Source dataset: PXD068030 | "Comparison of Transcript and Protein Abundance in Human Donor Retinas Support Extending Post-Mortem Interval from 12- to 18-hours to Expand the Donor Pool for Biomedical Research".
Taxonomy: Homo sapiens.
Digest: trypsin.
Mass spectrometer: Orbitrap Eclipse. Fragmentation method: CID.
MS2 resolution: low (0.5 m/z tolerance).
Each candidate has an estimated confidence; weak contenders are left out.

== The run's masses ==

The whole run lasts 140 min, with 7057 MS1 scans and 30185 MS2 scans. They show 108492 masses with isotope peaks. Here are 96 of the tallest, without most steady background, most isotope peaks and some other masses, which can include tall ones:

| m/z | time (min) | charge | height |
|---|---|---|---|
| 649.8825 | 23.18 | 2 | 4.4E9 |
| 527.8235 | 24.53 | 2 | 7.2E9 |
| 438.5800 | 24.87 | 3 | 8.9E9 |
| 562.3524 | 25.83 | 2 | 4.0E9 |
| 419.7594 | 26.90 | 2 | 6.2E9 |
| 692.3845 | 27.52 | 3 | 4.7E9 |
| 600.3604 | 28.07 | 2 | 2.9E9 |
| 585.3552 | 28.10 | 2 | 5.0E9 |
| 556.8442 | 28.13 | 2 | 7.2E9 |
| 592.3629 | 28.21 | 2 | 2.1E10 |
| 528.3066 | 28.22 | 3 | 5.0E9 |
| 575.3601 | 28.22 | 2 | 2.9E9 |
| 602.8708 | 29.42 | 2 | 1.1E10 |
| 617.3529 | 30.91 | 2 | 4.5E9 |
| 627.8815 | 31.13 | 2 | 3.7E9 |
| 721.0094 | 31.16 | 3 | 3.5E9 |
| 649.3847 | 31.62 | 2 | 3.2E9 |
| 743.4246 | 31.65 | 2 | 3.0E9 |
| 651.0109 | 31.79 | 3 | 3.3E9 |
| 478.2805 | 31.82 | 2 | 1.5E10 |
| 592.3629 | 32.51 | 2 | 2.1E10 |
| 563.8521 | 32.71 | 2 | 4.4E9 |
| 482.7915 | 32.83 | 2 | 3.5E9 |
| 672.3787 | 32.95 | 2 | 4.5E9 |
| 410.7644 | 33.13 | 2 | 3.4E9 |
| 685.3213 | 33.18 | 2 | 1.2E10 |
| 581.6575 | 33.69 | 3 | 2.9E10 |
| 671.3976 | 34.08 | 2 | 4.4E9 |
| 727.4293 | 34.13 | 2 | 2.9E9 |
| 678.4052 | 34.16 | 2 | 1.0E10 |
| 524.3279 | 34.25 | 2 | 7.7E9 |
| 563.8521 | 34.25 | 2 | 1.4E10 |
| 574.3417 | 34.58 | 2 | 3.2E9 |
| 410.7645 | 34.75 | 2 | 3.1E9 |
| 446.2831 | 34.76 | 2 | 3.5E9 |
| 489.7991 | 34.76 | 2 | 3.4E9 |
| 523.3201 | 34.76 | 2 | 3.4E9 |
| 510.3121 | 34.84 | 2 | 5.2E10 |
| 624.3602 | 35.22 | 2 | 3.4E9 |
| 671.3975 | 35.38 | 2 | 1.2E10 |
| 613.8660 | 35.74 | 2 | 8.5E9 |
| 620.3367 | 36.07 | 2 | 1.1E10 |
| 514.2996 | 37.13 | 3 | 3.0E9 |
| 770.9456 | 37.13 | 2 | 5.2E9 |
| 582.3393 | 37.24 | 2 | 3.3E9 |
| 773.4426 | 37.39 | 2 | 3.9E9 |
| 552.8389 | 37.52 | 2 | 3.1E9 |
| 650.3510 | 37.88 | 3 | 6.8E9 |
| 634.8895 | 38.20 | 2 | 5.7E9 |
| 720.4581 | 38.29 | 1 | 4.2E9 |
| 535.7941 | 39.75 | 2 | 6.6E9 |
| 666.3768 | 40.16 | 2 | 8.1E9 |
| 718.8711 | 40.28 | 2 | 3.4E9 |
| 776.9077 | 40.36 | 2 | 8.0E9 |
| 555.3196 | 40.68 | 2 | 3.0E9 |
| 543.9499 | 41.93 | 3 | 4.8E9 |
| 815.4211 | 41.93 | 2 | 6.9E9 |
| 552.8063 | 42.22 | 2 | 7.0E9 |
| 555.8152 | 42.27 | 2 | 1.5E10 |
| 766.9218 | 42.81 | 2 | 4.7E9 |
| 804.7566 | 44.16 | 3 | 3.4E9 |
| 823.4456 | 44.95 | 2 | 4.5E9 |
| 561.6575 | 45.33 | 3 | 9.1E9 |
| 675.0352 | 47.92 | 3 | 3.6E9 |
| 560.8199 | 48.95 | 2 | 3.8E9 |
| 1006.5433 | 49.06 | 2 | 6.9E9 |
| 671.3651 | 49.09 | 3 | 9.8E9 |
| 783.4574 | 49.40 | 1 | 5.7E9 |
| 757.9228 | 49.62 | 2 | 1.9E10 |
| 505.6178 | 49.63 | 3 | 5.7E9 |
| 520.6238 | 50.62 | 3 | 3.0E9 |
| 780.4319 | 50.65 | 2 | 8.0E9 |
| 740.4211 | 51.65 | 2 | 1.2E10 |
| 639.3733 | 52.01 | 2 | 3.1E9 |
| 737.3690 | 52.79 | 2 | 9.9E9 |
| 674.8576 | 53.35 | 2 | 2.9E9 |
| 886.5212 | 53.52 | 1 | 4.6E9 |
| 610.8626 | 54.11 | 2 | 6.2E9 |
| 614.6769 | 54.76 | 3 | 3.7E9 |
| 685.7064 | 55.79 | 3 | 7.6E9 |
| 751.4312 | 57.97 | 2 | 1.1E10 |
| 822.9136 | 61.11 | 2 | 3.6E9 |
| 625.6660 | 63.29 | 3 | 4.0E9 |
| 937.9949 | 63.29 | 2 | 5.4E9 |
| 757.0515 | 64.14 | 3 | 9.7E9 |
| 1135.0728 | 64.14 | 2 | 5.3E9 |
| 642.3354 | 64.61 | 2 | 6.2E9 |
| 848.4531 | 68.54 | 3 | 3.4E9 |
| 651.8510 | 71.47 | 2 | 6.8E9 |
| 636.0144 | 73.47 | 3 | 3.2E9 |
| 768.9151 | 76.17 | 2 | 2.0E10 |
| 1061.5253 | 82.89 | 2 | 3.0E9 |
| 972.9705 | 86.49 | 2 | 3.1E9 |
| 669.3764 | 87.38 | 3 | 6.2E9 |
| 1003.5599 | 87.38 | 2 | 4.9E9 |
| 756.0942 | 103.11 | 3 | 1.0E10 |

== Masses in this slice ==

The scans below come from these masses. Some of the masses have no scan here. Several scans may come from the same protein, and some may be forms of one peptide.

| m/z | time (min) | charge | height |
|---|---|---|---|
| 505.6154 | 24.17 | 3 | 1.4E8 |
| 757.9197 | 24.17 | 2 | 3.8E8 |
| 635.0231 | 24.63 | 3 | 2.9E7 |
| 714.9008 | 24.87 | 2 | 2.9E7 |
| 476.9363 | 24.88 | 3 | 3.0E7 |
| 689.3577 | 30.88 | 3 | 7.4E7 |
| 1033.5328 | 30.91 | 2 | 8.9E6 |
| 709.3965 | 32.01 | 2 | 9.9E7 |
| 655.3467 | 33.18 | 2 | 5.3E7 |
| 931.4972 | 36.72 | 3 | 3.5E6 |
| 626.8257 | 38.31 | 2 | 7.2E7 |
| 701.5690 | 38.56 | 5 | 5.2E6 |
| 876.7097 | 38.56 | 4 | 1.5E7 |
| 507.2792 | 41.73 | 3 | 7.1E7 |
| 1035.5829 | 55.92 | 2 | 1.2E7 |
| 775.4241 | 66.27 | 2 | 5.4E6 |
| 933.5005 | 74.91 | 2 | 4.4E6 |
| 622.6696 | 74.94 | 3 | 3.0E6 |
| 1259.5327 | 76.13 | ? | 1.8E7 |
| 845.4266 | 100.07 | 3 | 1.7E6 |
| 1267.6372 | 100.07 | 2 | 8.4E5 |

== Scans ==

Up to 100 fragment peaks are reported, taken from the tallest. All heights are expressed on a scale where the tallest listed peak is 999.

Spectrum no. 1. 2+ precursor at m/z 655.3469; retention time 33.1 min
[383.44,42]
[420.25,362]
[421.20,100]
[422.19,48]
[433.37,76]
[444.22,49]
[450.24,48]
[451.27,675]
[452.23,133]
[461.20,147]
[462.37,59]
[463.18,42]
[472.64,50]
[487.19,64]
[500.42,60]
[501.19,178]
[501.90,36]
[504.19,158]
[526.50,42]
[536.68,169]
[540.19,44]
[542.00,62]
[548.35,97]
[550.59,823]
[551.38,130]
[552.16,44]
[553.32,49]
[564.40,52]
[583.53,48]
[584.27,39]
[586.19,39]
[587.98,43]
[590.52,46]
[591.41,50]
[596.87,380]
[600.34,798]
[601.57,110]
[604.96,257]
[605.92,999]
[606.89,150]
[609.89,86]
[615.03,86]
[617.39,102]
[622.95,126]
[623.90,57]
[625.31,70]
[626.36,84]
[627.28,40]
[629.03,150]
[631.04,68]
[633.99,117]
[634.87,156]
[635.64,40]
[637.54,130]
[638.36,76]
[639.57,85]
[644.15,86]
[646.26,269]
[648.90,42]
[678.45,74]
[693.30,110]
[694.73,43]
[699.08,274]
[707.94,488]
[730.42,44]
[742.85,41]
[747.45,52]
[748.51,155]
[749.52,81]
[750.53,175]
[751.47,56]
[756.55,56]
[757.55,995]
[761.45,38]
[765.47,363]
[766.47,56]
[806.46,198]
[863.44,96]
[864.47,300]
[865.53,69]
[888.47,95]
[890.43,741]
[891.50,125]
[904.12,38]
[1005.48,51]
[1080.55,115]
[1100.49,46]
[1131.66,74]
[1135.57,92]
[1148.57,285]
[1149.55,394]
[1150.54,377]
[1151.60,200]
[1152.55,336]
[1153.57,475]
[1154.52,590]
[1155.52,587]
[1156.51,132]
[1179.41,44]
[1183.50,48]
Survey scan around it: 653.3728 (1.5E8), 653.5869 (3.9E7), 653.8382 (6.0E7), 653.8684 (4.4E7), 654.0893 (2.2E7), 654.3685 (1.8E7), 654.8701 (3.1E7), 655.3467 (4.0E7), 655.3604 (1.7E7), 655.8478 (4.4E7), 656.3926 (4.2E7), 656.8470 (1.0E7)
Peak assignments:
mz,ion
504.19,y5
617.39,y6
730.42,y7
890.43,y8
420.25,b1
693.30,b3
806.46,b4
863.44,b5
1135.57,b8
487.19,y5-NH3
646.26,p-H2O++
421.20,b1 isotope
891.50,y8 isotope
ID: [TMTpro]-DC[Carbamidomethyl]LIGSGQR
Confidence: favoured
Protein: Translation initiation factor eIF2B subunit gamma (EIF2B3, Q9NR50), if the peptide is right

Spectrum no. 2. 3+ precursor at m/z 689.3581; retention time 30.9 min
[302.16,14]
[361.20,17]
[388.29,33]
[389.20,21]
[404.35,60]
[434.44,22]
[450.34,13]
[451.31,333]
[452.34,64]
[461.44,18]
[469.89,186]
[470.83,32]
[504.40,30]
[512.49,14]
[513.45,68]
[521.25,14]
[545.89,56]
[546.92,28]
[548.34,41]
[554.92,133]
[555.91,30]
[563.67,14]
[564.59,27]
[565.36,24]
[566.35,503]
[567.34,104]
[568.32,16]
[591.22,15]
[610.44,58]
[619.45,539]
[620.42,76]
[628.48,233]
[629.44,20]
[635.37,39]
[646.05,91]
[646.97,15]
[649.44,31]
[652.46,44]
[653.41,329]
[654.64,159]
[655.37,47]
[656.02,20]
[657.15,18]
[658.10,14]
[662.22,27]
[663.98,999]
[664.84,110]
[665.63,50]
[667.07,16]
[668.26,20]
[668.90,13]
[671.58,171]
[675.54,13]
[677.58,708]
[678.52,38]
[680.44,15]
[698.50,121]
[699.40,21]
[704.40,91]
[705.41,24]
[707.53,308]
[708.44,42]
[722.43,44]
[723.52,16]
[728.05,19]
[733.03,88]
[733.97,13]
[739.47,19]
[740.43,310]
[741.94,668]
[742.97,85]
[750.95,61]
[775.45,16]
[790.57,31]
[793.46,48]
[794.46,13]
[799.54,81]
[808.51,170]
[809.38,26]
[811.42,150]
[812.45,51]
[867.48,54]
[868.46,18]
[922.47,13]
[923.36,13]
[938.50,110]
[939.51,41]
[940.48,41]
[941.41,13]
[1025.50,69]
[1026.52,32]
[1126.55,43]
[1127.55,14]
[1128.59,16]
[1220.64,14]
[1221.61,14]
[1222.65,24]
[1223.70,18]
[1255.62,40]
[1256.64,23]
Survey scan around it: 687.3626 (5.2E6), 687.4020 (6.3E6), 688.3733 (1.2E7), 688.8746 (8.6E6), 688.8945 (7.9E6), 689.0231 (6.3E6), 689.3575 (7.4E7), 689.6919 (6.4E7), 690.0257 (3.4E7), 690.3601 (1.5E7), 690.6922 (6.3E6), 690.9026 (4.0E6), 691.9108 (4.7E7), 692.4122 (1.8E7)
Peak assignments:
mz,ion
451.31,y1
566.35,y2
653.41,y3
740.43,y4
811.42,y5
1128.59,y8
404.35,b1
652.46,b3
867.48,b5
938.50,b6
469.89,b6++
1025.50,b7
1126.55,b8
1255.62,b9
628.48,b9++
663.98,b10++
707.53,b11++
750.95,b12++
808.51,b13++
548.34,y2-H2O
722.43,y4-H2O
793.46,y5-H2O
554.92,b8-H2O++
619.45,b9-H2O++
698.50,b11-H2O++
741.94,b12-H2O++
799.54,b13-H2O++
452.34,y1 isotope
567.34,y2 isotope
723.52,y4-H2O isotope
794.46,y5-H2O isotope
812.45,y5 isotope
868.46,b5 isotope
939.51,b6 isotope
1026.52,b7 isotope
1127.55,b8 isotope
1256.64,b9 isotope
ID: [TMTpro]-VTM[Oxidation]SQASTEASSDK[TMTpro]
Confidence: secure
Protein: Protein-arginine deiminase type-2 (PADI2, Q9Y2J8)

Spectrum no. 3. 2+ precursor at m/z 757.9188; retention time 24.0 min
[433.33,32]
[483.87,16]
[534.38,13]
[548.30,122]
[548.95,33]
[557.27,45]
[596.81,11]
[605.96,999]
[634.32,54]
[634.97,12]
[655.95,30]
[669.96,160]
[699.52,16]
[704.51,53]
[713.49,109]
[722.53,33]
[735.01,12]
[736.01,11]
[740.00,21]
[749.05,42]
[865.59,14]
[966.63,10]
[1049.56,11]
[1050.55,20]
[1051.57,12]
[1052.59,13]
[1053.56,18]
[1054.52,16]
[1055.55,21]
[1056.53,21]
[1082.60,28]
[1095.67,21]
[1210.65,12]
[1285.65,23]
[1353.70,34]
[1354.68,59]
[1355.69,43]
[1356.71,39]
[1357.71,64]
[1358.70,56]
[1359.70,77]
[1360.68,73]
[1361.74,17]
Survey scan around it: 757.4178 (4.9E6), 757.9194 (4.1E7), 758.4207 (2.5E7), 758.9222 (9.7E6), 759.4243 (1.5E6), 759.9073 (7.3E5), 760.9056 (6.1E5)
Peak assignments:
mz,ion
1082.60,y8
433.33,b1
1095.67,b4
548.30,b4++
605.96,b5++
669.96,b7++
713.49,b8++
749.05,p-H2O++
ID: [TMTpro]-QK[TMTpro]TEN[Deamidated]GASA
Confidence: secure
Protein: Parathymosin (PTMS, P20962)

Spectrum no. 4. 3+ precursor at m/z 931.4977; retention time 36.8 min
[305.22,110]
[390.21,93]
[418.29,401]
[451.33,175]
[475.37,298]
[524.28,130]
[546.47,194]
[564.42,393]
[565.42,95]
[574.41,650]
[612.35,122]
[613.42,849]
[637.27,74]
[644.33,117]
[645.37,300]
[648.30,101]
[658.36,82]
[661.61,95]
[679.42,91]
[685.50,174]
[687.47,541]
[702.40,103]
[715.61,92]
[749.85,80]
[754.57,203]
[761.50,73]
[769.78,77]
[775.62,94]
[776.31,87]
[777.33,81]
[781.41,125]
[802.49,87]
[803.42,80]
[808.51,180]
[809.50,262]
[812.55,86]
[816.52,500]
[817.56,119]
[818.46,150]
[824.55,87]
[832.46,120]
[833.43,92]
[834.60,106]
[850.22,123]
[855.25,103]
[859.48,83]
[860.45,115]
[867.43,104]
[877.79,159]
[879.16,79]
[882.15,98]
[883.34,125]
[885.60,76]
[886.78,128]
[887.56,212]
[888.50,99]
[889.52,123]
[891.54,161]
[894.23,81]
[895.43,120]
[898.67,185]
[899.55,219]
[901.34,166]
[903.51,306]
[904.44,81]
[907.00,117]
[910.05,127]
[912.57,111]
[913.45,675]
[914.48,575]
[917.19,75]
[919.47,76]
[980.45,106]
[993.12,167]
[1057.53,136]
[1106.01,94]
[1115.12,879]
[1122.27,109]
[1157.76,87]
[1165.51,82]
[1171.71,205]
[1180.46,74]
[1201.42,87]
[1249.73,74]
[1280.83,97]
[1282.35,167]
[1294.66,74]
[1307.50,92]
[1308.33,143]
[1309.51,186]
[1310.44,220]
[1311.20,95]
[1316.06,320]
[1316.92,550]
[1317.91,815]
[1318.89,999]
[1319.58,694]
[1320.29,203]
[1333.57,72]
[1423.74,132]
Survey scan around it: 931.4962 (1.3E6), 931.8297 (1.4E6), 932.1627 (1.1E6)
Peak assignments:
mz,ion
451.33,y1
564.42,y2
679.42,y3
808.51,y4
907.00,y10++
1122.27,y14++
1157.76,y15++
1201.42,y16++
637.27,b4
980.45,b7
1165.51,b9
1294.66,b10
1423.74,b11
993.12,b13++
1057.53,b14++
1115.12,b15++
1171.71,b16++
546.47,y2-H2O
574.41,b9-H2O++
565.42,y2 isotope
ID: [TMTpro]-SSASSQQGQEEK[TMTpro]EEDLK[TMTpro]
Confidence: probable
Protein: Translation initiation factor eIF2B subunit gamma (EIF2B3, Q9NR50)

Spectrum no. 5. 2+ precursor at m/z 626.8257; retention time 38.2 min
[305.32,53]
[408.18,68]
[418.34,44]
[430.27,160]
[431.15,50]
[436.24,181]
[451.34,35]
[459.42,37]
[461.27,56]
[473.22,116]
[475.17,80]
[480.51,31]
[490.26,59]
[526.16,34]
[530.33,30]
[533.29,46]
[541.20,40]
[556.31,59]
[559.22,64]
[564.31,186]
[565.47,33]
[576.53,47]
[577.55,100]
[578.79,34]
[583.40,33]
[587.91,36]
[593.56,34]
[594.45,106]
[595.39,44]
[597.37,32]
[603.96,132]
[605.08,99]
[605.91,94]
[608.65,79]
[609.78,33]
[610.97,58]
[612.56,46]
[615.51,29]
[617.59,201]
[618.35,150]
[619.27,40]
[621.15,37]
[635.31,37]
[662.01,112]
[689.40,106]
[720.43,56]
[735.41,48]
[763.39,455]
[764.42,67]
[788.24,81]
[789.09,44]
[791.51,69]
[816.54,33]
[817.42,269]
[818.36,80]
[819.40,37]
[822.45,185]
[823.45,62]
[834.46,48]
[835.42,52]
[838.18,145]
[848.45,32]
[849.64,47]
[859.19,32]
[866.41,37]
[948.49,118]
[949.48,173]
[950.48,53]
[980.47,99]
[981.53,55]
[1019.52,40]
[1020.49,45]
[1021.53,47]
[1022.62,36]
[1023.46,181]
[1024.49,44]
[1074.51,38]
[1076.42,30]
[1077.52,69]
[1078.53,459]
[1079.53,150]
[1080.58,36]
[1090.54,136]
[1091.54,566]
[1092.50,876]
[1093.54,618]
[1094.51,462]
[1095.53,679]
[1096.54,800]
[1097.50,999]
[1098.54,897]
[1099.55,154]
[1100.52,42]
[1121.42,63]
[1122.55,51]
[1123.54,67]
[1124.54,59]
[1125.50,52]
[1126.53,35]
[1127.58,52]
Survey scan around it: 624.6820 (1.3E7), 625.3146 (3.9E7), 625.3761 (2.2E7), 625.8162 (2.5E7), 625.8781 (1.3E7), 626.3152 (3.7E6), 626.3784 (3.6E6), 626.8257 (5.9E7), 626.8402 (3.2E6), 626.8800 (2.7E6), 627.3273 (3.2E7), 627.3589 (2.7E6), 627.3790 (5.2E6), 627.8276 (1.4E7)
Peak assignments:
mz,ion
490.26,y3
689.40,y5
817.42,y6
436.24,b1
564.31,b2
635.31,b3
763.39,b4
949.48,b5
1078.53,b6
473.22,y3-NH3
408.18,a1
735.41,a4
565.47,b2 isotope
764.42,b4 isotope
818.36,y6 isotope
950.48,b5 isotope
1079.53,b6 isotope
ID: [TMTpro]-MQAQWER
Confidence: probable
Protein: Scaffold attachment factor B1 (SAFB, Q15424)

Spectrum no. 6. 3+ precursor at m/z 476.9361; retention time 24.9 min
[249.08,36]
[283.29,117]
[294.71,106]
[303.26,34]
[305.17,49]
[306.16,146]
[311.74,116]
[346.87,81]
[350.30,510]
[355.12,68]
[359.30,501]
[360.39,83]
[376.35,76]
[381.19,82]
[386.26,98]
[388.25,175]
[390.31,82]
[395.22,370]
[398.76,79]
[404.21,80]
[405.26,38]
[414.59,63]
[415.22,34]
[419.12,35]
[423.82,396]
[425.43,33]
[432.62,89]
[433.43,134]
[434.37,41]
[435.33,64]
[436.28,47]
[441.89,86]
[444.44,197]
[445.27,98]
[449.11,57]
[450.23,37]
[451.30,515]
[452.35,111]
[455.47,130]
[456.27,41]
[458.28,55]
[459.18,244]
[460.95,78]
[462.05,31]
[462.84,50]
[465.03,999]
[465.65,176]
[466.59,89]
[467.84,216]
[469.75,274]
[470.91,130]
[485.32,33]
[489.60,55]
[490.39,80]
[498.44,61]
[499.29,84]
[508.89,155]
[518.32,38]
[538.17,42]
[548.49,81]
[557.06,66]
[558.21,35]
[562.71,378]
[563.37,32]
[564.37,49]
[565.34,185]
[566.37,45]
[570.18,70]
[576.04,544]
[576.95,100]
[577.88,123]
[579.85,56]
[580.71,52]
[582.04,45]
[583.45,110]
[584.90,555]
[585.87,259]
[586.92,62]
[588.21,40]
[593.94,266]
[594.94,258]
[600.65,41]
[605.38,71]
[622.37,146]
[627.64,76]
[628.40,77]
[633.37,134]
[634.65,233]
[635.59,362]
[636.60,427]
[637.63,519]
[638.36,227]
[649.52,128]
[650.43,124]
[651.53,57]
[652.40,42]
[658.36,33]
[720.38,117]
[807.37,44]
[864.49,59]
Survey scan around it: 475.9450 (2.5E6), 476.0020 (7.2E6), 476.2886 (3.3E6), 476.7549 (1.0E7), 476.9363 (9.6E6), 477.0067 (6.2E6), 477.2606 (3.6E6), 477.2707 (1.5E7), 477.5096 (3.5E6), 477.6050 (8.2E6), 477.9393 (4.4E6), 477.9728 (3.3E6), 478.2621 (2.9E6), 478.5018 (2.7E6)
Peak assignments:
mz,ion
451.30,y1
565.34,y2
622.37,y3
419.12,b1
518.32,b2
633.37,b3
720.38,b4
807.37,b5
404.21,b5++
864.49,b6
395.22,b5-H2O++
423.82,b6-H2O++
452.35,y1 isotope
566.37,y2 isotope
ID: [TMTpro]-NVDSSGNK[TMTpro]
Confidence: probable
Protein: Scaffold attachment factor B1 (SAFB, Q15424)

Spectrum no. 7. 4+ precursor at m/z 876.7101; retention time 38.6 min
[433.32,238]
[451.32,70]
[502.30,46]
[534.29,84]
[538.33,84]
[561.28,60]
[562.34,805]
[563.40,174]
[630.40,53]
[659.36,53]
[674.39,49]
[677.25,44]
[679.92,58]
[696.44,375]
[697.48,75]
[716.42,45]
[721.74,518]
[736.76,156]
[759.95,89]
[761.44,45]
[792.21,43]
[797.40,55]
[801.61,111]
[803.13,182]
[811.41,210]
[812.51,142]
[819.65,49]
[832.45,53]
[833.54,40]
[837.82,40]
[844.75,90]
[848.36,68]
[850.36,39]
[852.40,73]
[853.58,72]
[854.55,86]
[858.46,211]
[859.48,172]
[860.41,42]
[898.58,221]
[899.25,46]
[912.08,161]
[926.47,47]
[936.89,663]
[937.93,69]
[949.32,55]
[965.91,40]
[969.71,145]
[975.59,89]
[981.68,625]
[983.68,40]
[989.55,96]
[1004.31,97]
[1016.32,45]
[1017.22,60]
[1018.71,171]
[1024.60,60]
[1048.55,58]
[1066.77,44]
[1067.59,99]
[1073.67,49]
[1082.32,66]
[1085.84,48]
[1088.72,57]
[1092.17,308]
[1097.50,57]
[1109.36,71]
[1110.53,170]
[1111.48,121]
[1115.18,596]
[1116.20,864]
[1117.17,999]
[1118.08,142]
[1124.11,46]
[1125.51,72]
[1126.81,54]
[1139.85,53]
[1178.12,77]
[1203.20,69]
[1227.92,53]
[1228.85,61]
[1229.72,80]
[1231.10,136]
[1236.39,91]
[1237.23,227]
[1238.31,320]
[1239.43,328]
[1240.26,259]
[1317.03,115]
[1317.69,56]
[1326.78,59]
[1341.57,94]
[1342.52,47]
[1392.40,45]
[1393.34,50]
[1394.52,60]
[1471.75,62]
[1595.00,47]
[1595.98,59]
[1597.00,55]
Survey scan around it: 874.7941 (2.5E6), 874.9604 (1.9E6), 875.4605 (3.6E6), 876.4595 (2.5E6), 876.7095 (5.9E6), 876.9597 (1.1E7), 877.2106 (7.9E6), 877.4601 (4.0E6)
Peak assignments:
mz,ion
451.32,y1
538.33,y2
696.44,y4
811.41,y5
926.47,y6
801.61,y9++
1082.32,y11++
721.74,y11+++
1139.85,y12++
803.13,y13+++
1317.03,y15++
1471.75,y18++
981.68,y18+++
433.32,b1
562.34,b2
659.36,b3
1097.50,b7
1341.57,b9
898.58,b15+++
936.89,b16+++
989.55,b18+++
534.29,a2
1018.71,b19+++ or y19-H2O+++
563.40,b2 isotope
697.48,y4 isotope
812.51,y5 isotope
1342.52,b9 isotope
ID: [TMTpro]-QEPPDPEEDK[TMTpro]EENK[TMTpro]DDSASK[TMTpro]
Confidence: secure
Protein: Methyl-CpG-binding domain protein 1 (MBD1, Q9UIS9)

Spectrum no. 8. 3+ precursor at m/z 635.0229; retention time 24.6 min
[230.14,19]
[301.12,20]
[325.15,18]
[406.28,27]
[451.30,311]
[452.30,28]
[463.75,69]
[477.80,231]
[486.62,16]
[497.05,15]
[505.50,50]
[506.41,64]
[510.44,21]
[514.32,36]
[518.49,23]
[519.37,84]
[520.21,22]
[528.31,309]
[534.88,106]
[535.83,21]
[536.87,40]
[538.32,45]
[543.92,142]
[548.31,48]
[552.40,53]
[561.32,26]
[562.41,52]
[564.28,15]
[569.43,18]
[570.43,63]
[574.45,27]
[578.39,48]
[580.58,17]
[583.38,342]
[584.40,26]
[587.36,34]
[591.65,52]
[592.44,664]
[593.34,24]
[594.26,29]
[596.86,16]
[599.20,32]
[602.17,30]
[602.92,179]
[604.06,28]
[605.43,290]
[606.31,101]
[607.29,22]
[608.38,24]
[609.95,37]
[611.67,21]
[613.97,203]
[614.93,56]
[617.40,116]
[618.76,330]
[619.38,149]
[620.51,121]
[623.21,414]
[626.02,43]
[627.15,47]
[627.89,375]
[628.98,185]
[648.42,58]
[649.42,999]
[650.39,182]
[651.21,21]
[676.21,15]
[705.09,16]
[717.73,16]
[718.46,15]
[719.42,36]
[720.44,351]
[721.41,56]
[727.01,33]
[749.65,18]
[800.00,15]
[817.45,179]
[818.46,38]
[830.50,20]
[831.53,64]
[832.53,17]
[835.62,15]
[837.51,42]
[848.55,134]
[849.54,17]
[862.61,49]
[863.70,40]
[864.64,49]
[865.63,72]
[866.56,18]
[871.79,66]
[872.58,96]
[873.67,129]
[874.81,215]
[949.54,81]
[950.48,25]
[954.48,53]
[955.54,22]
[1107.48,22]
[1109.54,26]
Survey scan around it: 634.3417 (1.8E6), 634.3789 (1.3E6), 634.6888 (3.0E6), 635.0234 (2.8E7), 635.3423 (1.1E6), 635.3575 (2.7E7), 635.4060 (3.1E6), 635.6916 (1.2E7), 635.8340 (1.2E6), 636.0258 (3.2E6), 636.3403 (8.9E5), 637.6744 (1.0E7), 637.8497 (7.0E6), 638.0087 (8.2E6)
Peak assignments:
mz,ion
451.30,y1
552.40,y2
649.42,y3
720.44,y4
848.55,y5
949.54,y6
543.92,y7++
406.28,b1
605.43,b3
817.45,b5
954.48,b6
477.80,b6++
528.31,b7++
592.44,b8++
627.89,b9++
727.01,b11++
831.53,y5-NH3
534.88,y7-H2O++
587.36,b3-H2O
519.37,b7-H2O++
583.38,b8-H2O++
618.76,b9-H2O++
452.30,y1 isotope
606.31,b3 isotope
650.39,y3 isotope
721.41,y4 isotope
818.46,b5 isotope
832.53,y5-NH3 isotope
849.54,y5 isotope
950.48,y6 isotope
955.54,b6 isotope
ID: [TMTpro]-TAQPDHTQAPTK[TMTpro]
Confidence: secure
Protein: Methyl-CpG-binding domain protein 1 (MBD1, Q9UIS9)

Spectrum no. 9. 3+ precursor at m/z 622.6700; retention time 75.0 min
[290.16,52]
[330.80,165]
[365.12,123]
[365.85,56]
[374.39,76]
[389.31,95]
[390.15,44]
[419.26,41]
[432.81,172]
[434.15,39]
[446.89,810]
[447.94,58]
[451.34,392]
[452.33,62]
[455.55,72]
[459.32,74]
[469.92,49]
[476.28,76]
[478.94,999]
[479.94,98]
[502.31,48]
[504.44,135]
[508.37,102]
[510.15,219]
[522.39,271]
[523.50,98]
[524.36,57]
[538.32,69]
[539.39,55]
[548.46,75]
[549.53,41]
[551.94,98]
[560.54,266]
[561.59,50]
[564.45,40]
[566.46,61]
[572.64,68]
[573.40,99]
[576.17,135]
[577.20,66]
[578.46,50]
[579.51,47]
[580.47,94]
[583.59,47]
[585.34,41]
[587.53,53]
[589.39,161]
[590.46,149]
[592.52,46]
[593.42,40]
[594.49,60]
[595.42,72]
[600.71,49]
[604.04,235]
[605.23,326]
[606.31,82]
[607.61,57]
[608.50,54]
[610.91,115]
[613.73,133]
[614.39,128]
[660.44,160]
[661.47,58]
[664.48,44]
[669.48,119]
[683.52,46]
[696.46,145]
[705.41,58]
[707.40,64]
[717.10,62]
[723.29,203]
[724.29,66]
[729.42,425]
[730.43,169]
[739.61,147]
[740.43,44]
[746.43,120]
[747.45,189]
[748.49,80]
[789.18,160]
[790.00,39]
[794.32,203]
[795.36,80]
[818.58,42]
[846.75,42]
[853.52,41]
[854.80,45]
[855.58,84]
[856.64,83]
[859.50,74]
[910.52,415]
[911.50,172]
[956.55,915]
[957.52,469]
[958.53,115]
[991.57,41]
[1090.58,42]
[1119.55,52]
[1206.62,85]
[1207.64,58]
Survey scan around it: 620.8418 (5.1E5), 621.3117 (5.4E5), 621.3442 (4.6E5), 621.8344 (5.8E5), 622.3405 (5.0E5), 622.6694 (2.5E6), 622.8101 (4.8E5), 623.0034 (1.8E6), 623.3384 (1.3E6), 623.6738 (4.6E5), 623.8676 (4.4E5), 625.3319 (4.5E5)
Peak assignments:
mz,ion
290.16,y2
389.31,y3
502.31,y4
746.43,y6
859.50,y7
956.55,y8
478.94,y8++
1119.55,y9
560.54,y9++
1206.62,y10
604.04,y10++
476.28,b2
589.39,b3
660.44,b4
747.45,b5
910.52,b6
504.44,b7++
739.61,b11++
789.18,b12++
614.39,y5-NH3
459.32,b2-NH3
729.42,b5-H2O
661.47,b4 isotope
748.49,b5 isotope
911.50,b6 isotope
957.52,y8 isotope
1207.64,y10 isotope
ID: [TMTpro]-GNLASYPIDELVDR
Confidence: secure
Protein: Threonylcarbamoyladenosine tRNA methylthiotransferase (CDKAL1, Q5VV42)

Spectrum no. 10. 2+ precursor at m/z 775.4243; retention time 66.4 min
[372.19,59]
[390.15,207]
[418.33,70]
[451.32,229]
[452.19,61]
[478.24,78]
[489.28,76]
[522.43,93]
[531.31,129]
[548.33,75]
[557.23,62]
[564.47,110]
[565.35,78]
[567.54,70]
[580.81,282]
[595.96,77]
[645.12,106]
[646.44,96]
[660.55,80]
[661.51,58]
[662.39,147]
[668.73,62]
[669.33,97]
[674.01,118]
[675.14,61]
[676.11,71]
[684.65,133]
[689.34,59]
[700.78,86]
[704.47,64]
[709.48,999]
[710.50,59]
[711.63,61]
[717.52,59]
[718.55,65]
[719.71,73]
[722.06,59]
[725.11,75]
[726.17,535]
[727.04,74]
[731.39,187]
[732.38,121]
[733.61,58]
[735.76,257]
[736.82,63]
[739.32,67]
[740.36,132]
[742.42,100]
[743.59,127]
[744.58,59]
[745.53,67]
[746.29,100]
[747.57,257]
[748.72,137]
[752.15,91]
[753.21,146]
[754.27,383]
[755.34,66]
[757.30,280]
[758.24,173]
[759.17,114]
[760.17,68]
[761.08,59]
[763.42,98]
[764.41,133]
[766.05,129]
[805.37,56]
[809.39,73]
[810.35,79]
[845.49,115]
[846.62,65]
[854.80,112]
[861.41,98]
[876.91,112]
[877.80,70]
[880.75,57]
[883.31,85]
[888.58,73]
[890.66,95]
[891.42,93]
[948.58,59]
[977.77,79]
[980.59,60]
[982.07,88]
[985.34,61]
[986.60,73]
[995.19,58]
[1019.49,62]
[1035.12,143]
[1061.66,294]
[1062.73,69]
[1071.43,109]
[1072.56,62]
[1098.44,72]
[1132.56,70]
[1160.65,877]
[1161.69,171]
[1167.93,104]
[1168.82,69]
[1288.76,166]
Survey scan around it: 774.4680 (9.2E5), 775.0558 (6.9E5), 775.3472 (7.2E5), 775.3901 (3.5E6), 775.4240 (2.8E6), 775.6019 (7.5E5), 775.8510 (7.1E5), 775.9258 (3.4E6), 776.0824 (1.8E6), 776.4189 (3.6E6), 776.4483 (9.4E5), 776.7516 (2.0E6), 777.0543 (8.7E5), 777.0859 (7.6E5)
Peak assignments:
mz,ion
390.15,y3
489.28,y4
689.34,y6
1019.49,y9
1132.56,y10
418.33,b1
531.31,b2
861.41,b5
948.58,b6
1061.66,b7
1160.65,b8
1288.76,b9
372.19,y3-H2O
704.47,a4
1062.73,b7 isotope
1161.69,b8 isotope
ID: [TMTpro]-ILSNESLVQEN
Confidence: probable
Protein: Protein-arginine deiminase type-2 (PADI2, Q9Y2J8)

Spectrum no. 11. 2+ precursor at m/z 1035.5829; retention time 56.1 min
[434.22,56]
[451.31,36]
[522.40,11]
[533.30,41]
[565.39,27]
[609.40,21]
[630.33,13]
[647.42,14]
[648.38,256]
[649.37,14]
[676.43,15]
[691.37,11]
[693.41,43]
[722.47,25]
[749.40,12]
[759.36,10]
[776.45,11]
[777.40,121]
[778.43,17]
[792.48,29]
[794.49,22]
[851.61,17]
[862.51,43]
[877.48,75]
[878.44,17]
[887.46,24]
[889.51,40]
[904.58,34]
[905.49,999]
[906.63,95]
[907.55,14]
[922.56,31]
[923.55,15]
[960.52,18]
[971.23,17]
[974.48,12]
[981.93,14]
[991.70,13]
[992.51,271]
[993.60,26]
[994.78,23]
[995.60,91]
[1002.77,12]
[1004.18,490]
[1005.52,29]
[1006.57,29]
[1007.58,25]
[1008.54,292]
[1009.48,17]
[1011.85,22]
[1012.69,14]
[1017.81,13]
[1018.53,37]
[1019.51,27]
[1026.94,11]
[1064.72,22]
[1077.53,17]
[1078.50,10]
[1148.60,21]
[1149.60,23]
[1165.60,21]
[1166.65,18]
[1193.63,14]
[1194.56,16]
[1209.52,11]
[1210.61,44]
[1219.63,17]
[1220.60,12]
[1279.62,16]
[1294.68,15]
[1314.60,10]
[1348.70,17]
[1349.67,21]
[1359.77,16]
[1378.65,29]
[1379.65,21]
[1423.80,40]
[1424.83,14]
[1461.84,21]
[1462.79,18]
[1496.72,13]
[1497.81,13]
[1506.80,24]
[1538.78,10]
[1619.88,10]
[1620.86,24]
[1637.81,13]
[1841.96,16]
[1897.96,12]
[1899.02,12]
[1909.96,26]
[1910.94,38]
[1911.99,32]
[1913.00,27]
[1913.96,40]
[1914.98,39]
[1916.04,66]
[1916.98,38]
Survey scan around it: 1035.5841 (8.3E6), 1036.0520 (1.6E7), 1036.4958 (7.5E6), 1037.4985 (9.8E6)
Peak assignments:
mz,ion
451.31,y1
609.40,y3
722.47,y4
922.56,y6
1064.72,y8
877.48,b5
1148.60,b8
1461.84,b11
434.22,y1-NH3
904.58,y6-H2O
905.49,y6-NH3
878.44,b5 isotope
906.63,y6-NH3 isotope
923.55,y6 isotope
1462.79,b11 isotope
ID: [Acetyl]-SEK[TMTpro]SVEAAAELSAK[TMTpro]
Confidence: secure
Protein: Parathymosin (PTMS, P20962)

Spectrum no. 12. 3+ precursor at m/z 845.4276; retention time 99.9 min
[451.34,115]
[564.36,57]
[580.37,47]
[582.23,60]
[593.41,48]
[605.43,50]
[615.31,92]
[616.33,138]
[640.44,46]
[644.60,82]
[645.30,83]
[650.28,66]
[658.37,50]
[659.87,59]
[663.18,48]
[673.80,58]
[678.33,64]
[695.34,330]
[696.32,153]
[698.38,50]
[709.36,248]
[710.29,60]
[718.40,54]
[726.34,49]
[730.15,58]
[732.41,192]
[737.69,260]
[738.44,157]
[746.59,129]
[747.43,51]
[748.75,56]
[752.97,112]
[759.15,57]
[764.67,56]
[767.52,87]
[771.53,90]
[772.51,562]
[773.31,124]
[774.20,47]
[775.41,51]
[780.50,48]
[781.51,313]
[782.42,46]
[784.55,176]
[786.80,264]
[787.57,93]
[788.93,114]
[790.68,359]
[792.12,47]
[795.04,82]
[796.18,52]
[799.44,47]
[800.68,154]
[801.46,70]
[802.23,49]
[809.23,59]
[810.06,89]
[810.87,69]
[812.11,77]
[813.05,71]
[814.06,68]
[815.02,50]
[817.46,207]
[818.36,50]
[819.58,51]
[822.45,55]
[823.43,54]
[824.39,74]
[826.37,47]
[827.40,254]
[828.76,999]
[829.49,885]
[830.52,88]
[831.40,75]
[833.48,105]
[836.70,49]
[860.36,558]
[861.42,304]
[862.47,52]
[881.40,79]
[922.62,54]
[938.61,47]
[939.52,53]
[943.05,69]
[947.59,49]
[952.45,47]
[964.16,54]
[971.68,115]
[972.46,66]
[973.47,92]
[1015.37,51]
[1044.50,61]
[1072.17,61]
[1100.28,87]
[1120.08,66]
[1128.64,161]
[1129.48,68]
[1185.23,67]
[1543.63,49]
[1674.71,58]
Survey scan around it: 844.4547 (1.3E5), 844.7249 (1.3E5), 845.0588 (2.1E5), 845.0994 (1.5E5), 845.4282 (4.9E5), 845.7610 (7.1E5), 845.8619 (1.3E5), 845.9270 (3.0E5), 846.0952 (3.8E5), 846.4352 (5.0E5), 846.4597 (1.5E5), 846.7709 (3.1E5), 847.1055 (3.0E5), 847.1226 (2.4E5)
Peak assignments:
mz,ion
650.28,y6
860.36,y8
973.47,y9
718.40,b4
881.40,b5
1044.50,b6
709.36,b9++
737.69,b10++
781.51,b11++
1674.71,b12
943.05,b14++
1100.28,b17++
1128.64,b18++
1185.23,b19++
772.51,b11-H2O++
828.76,b12-H2O++
861.42,y8 isotope
ID: [TMTpro]-VTVNYYDEEGSIPIDQAGLF
Confidence: probable
Protein: Protein-arginine deiminase type-2 (PADI2, Q9Y2J8)

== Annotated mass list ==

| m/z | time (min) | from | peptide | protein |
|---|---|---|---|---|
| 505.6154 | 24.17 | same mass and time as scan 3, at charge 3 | [TMTpro]-QK[TMTpro]TEN[Deamidated]GASA | PTMS |
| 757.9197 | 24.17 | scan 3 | [TMTpro]-QK[TMTpro]TEN[Deamidated]GASA | PTMS |
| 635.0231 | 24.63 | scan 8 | [TMTpro]-TAQPDHTQAPTK[TMTpro] | MBD1 |
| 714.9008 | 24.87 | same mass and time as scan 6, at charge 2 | [TMTpro]-NVDSSGNK[TMTpro] | SAFB |
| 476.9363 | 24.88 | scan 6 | [TMTpro]-NVDSSGNK[TMTpro] | SAFB |
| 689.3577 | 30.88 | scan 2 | [TMTpro]-VTM[Oxidation]SQASTEASSDK[TMTpro] | PADI2 |
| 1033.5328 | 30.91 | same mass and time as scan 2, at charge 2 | [TMTpro]-VTM[Oxidation]SQASTEASSDK[TMTpro] | PADI2 |
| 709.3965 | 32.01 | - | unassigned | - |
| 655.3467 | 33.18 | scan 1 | [TMTpro]-DC[Carbamidomethyl]LIGSGQR (uncertain) | EIF2B3, if the peptide is right |
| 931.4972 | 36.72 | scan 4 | [TMTpro]-SSASSQQGQEEK[TMTpro]EEDLK[TMTpro] | EIF2B3 |
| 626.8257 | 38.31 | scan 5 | [TMTpro]-MQAQWER | SAFB |
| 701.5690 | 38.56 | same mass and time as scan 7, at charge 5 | [TMTpro]-QEPPDPEEDK[TMTpro]EENK[TMTpro]DDSASK[TMTpro] | MBD1 |
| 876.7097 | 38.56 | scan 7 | [TMTpro]-QEPPDPEEDK[TMTpro]EENK[TMTpro]DDSASK[TMTpro] | MBD1 |
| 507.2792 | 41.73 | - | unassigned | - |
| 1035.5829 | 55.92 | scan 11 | [Acetyl]-SEK[TMTpro]SVEAAAELSAK[TMTpro] | PTMS |
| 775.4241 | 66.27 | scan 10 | [TMTpro]-ILSNESLVQEN | PADI2 |
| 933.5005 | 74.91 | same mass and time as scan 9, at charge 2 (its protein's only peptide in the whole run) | [TMTpro]-GNLASYPIDELVDR | CDKAL1 (rests on one peptide) |
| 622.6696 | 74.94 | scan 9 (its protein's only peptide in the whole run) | [TMTpro]-GNLASYPIDELVDR | CDKAL1 (rests on one peptide) |
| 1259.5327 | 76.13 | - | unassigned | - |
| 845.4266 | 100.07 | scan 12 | [TMTpro]-VTVNYYDEEGSIPIDQAGLF | PADI2 |
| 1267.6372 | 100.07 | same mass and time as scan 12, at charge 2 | [TMTpro]-VTVNYYDEEGSIPIDQAGLF | PADI2 |

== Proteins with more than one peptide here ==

- Scans 2, 10 and 12: 3 peptides of Protein-arginine deiminase type-2 (PADI2, Q9Y2J8). These scans cover residues 79-112 and 531-541 of its 665 residues.
- Scans 3 and 11: 2 peptides of Parathymosin (PTMS, P20962). These scans cover residues 2-15 and 94-102 of its 102 residues.
- Scans 5 and 6: 2 peptides of Scaffold attachment factor B1 (SAFB, Q15424). These scans cover residues 47-54 and 633-639 of its 915 residues.
- Scans 7 and 8: 2 peptides of Methyl-CpG-binding domain protein 1 (MBD1, Q9UIS9). These scans cover residues 429-440 and 539-558 of its 605 residues.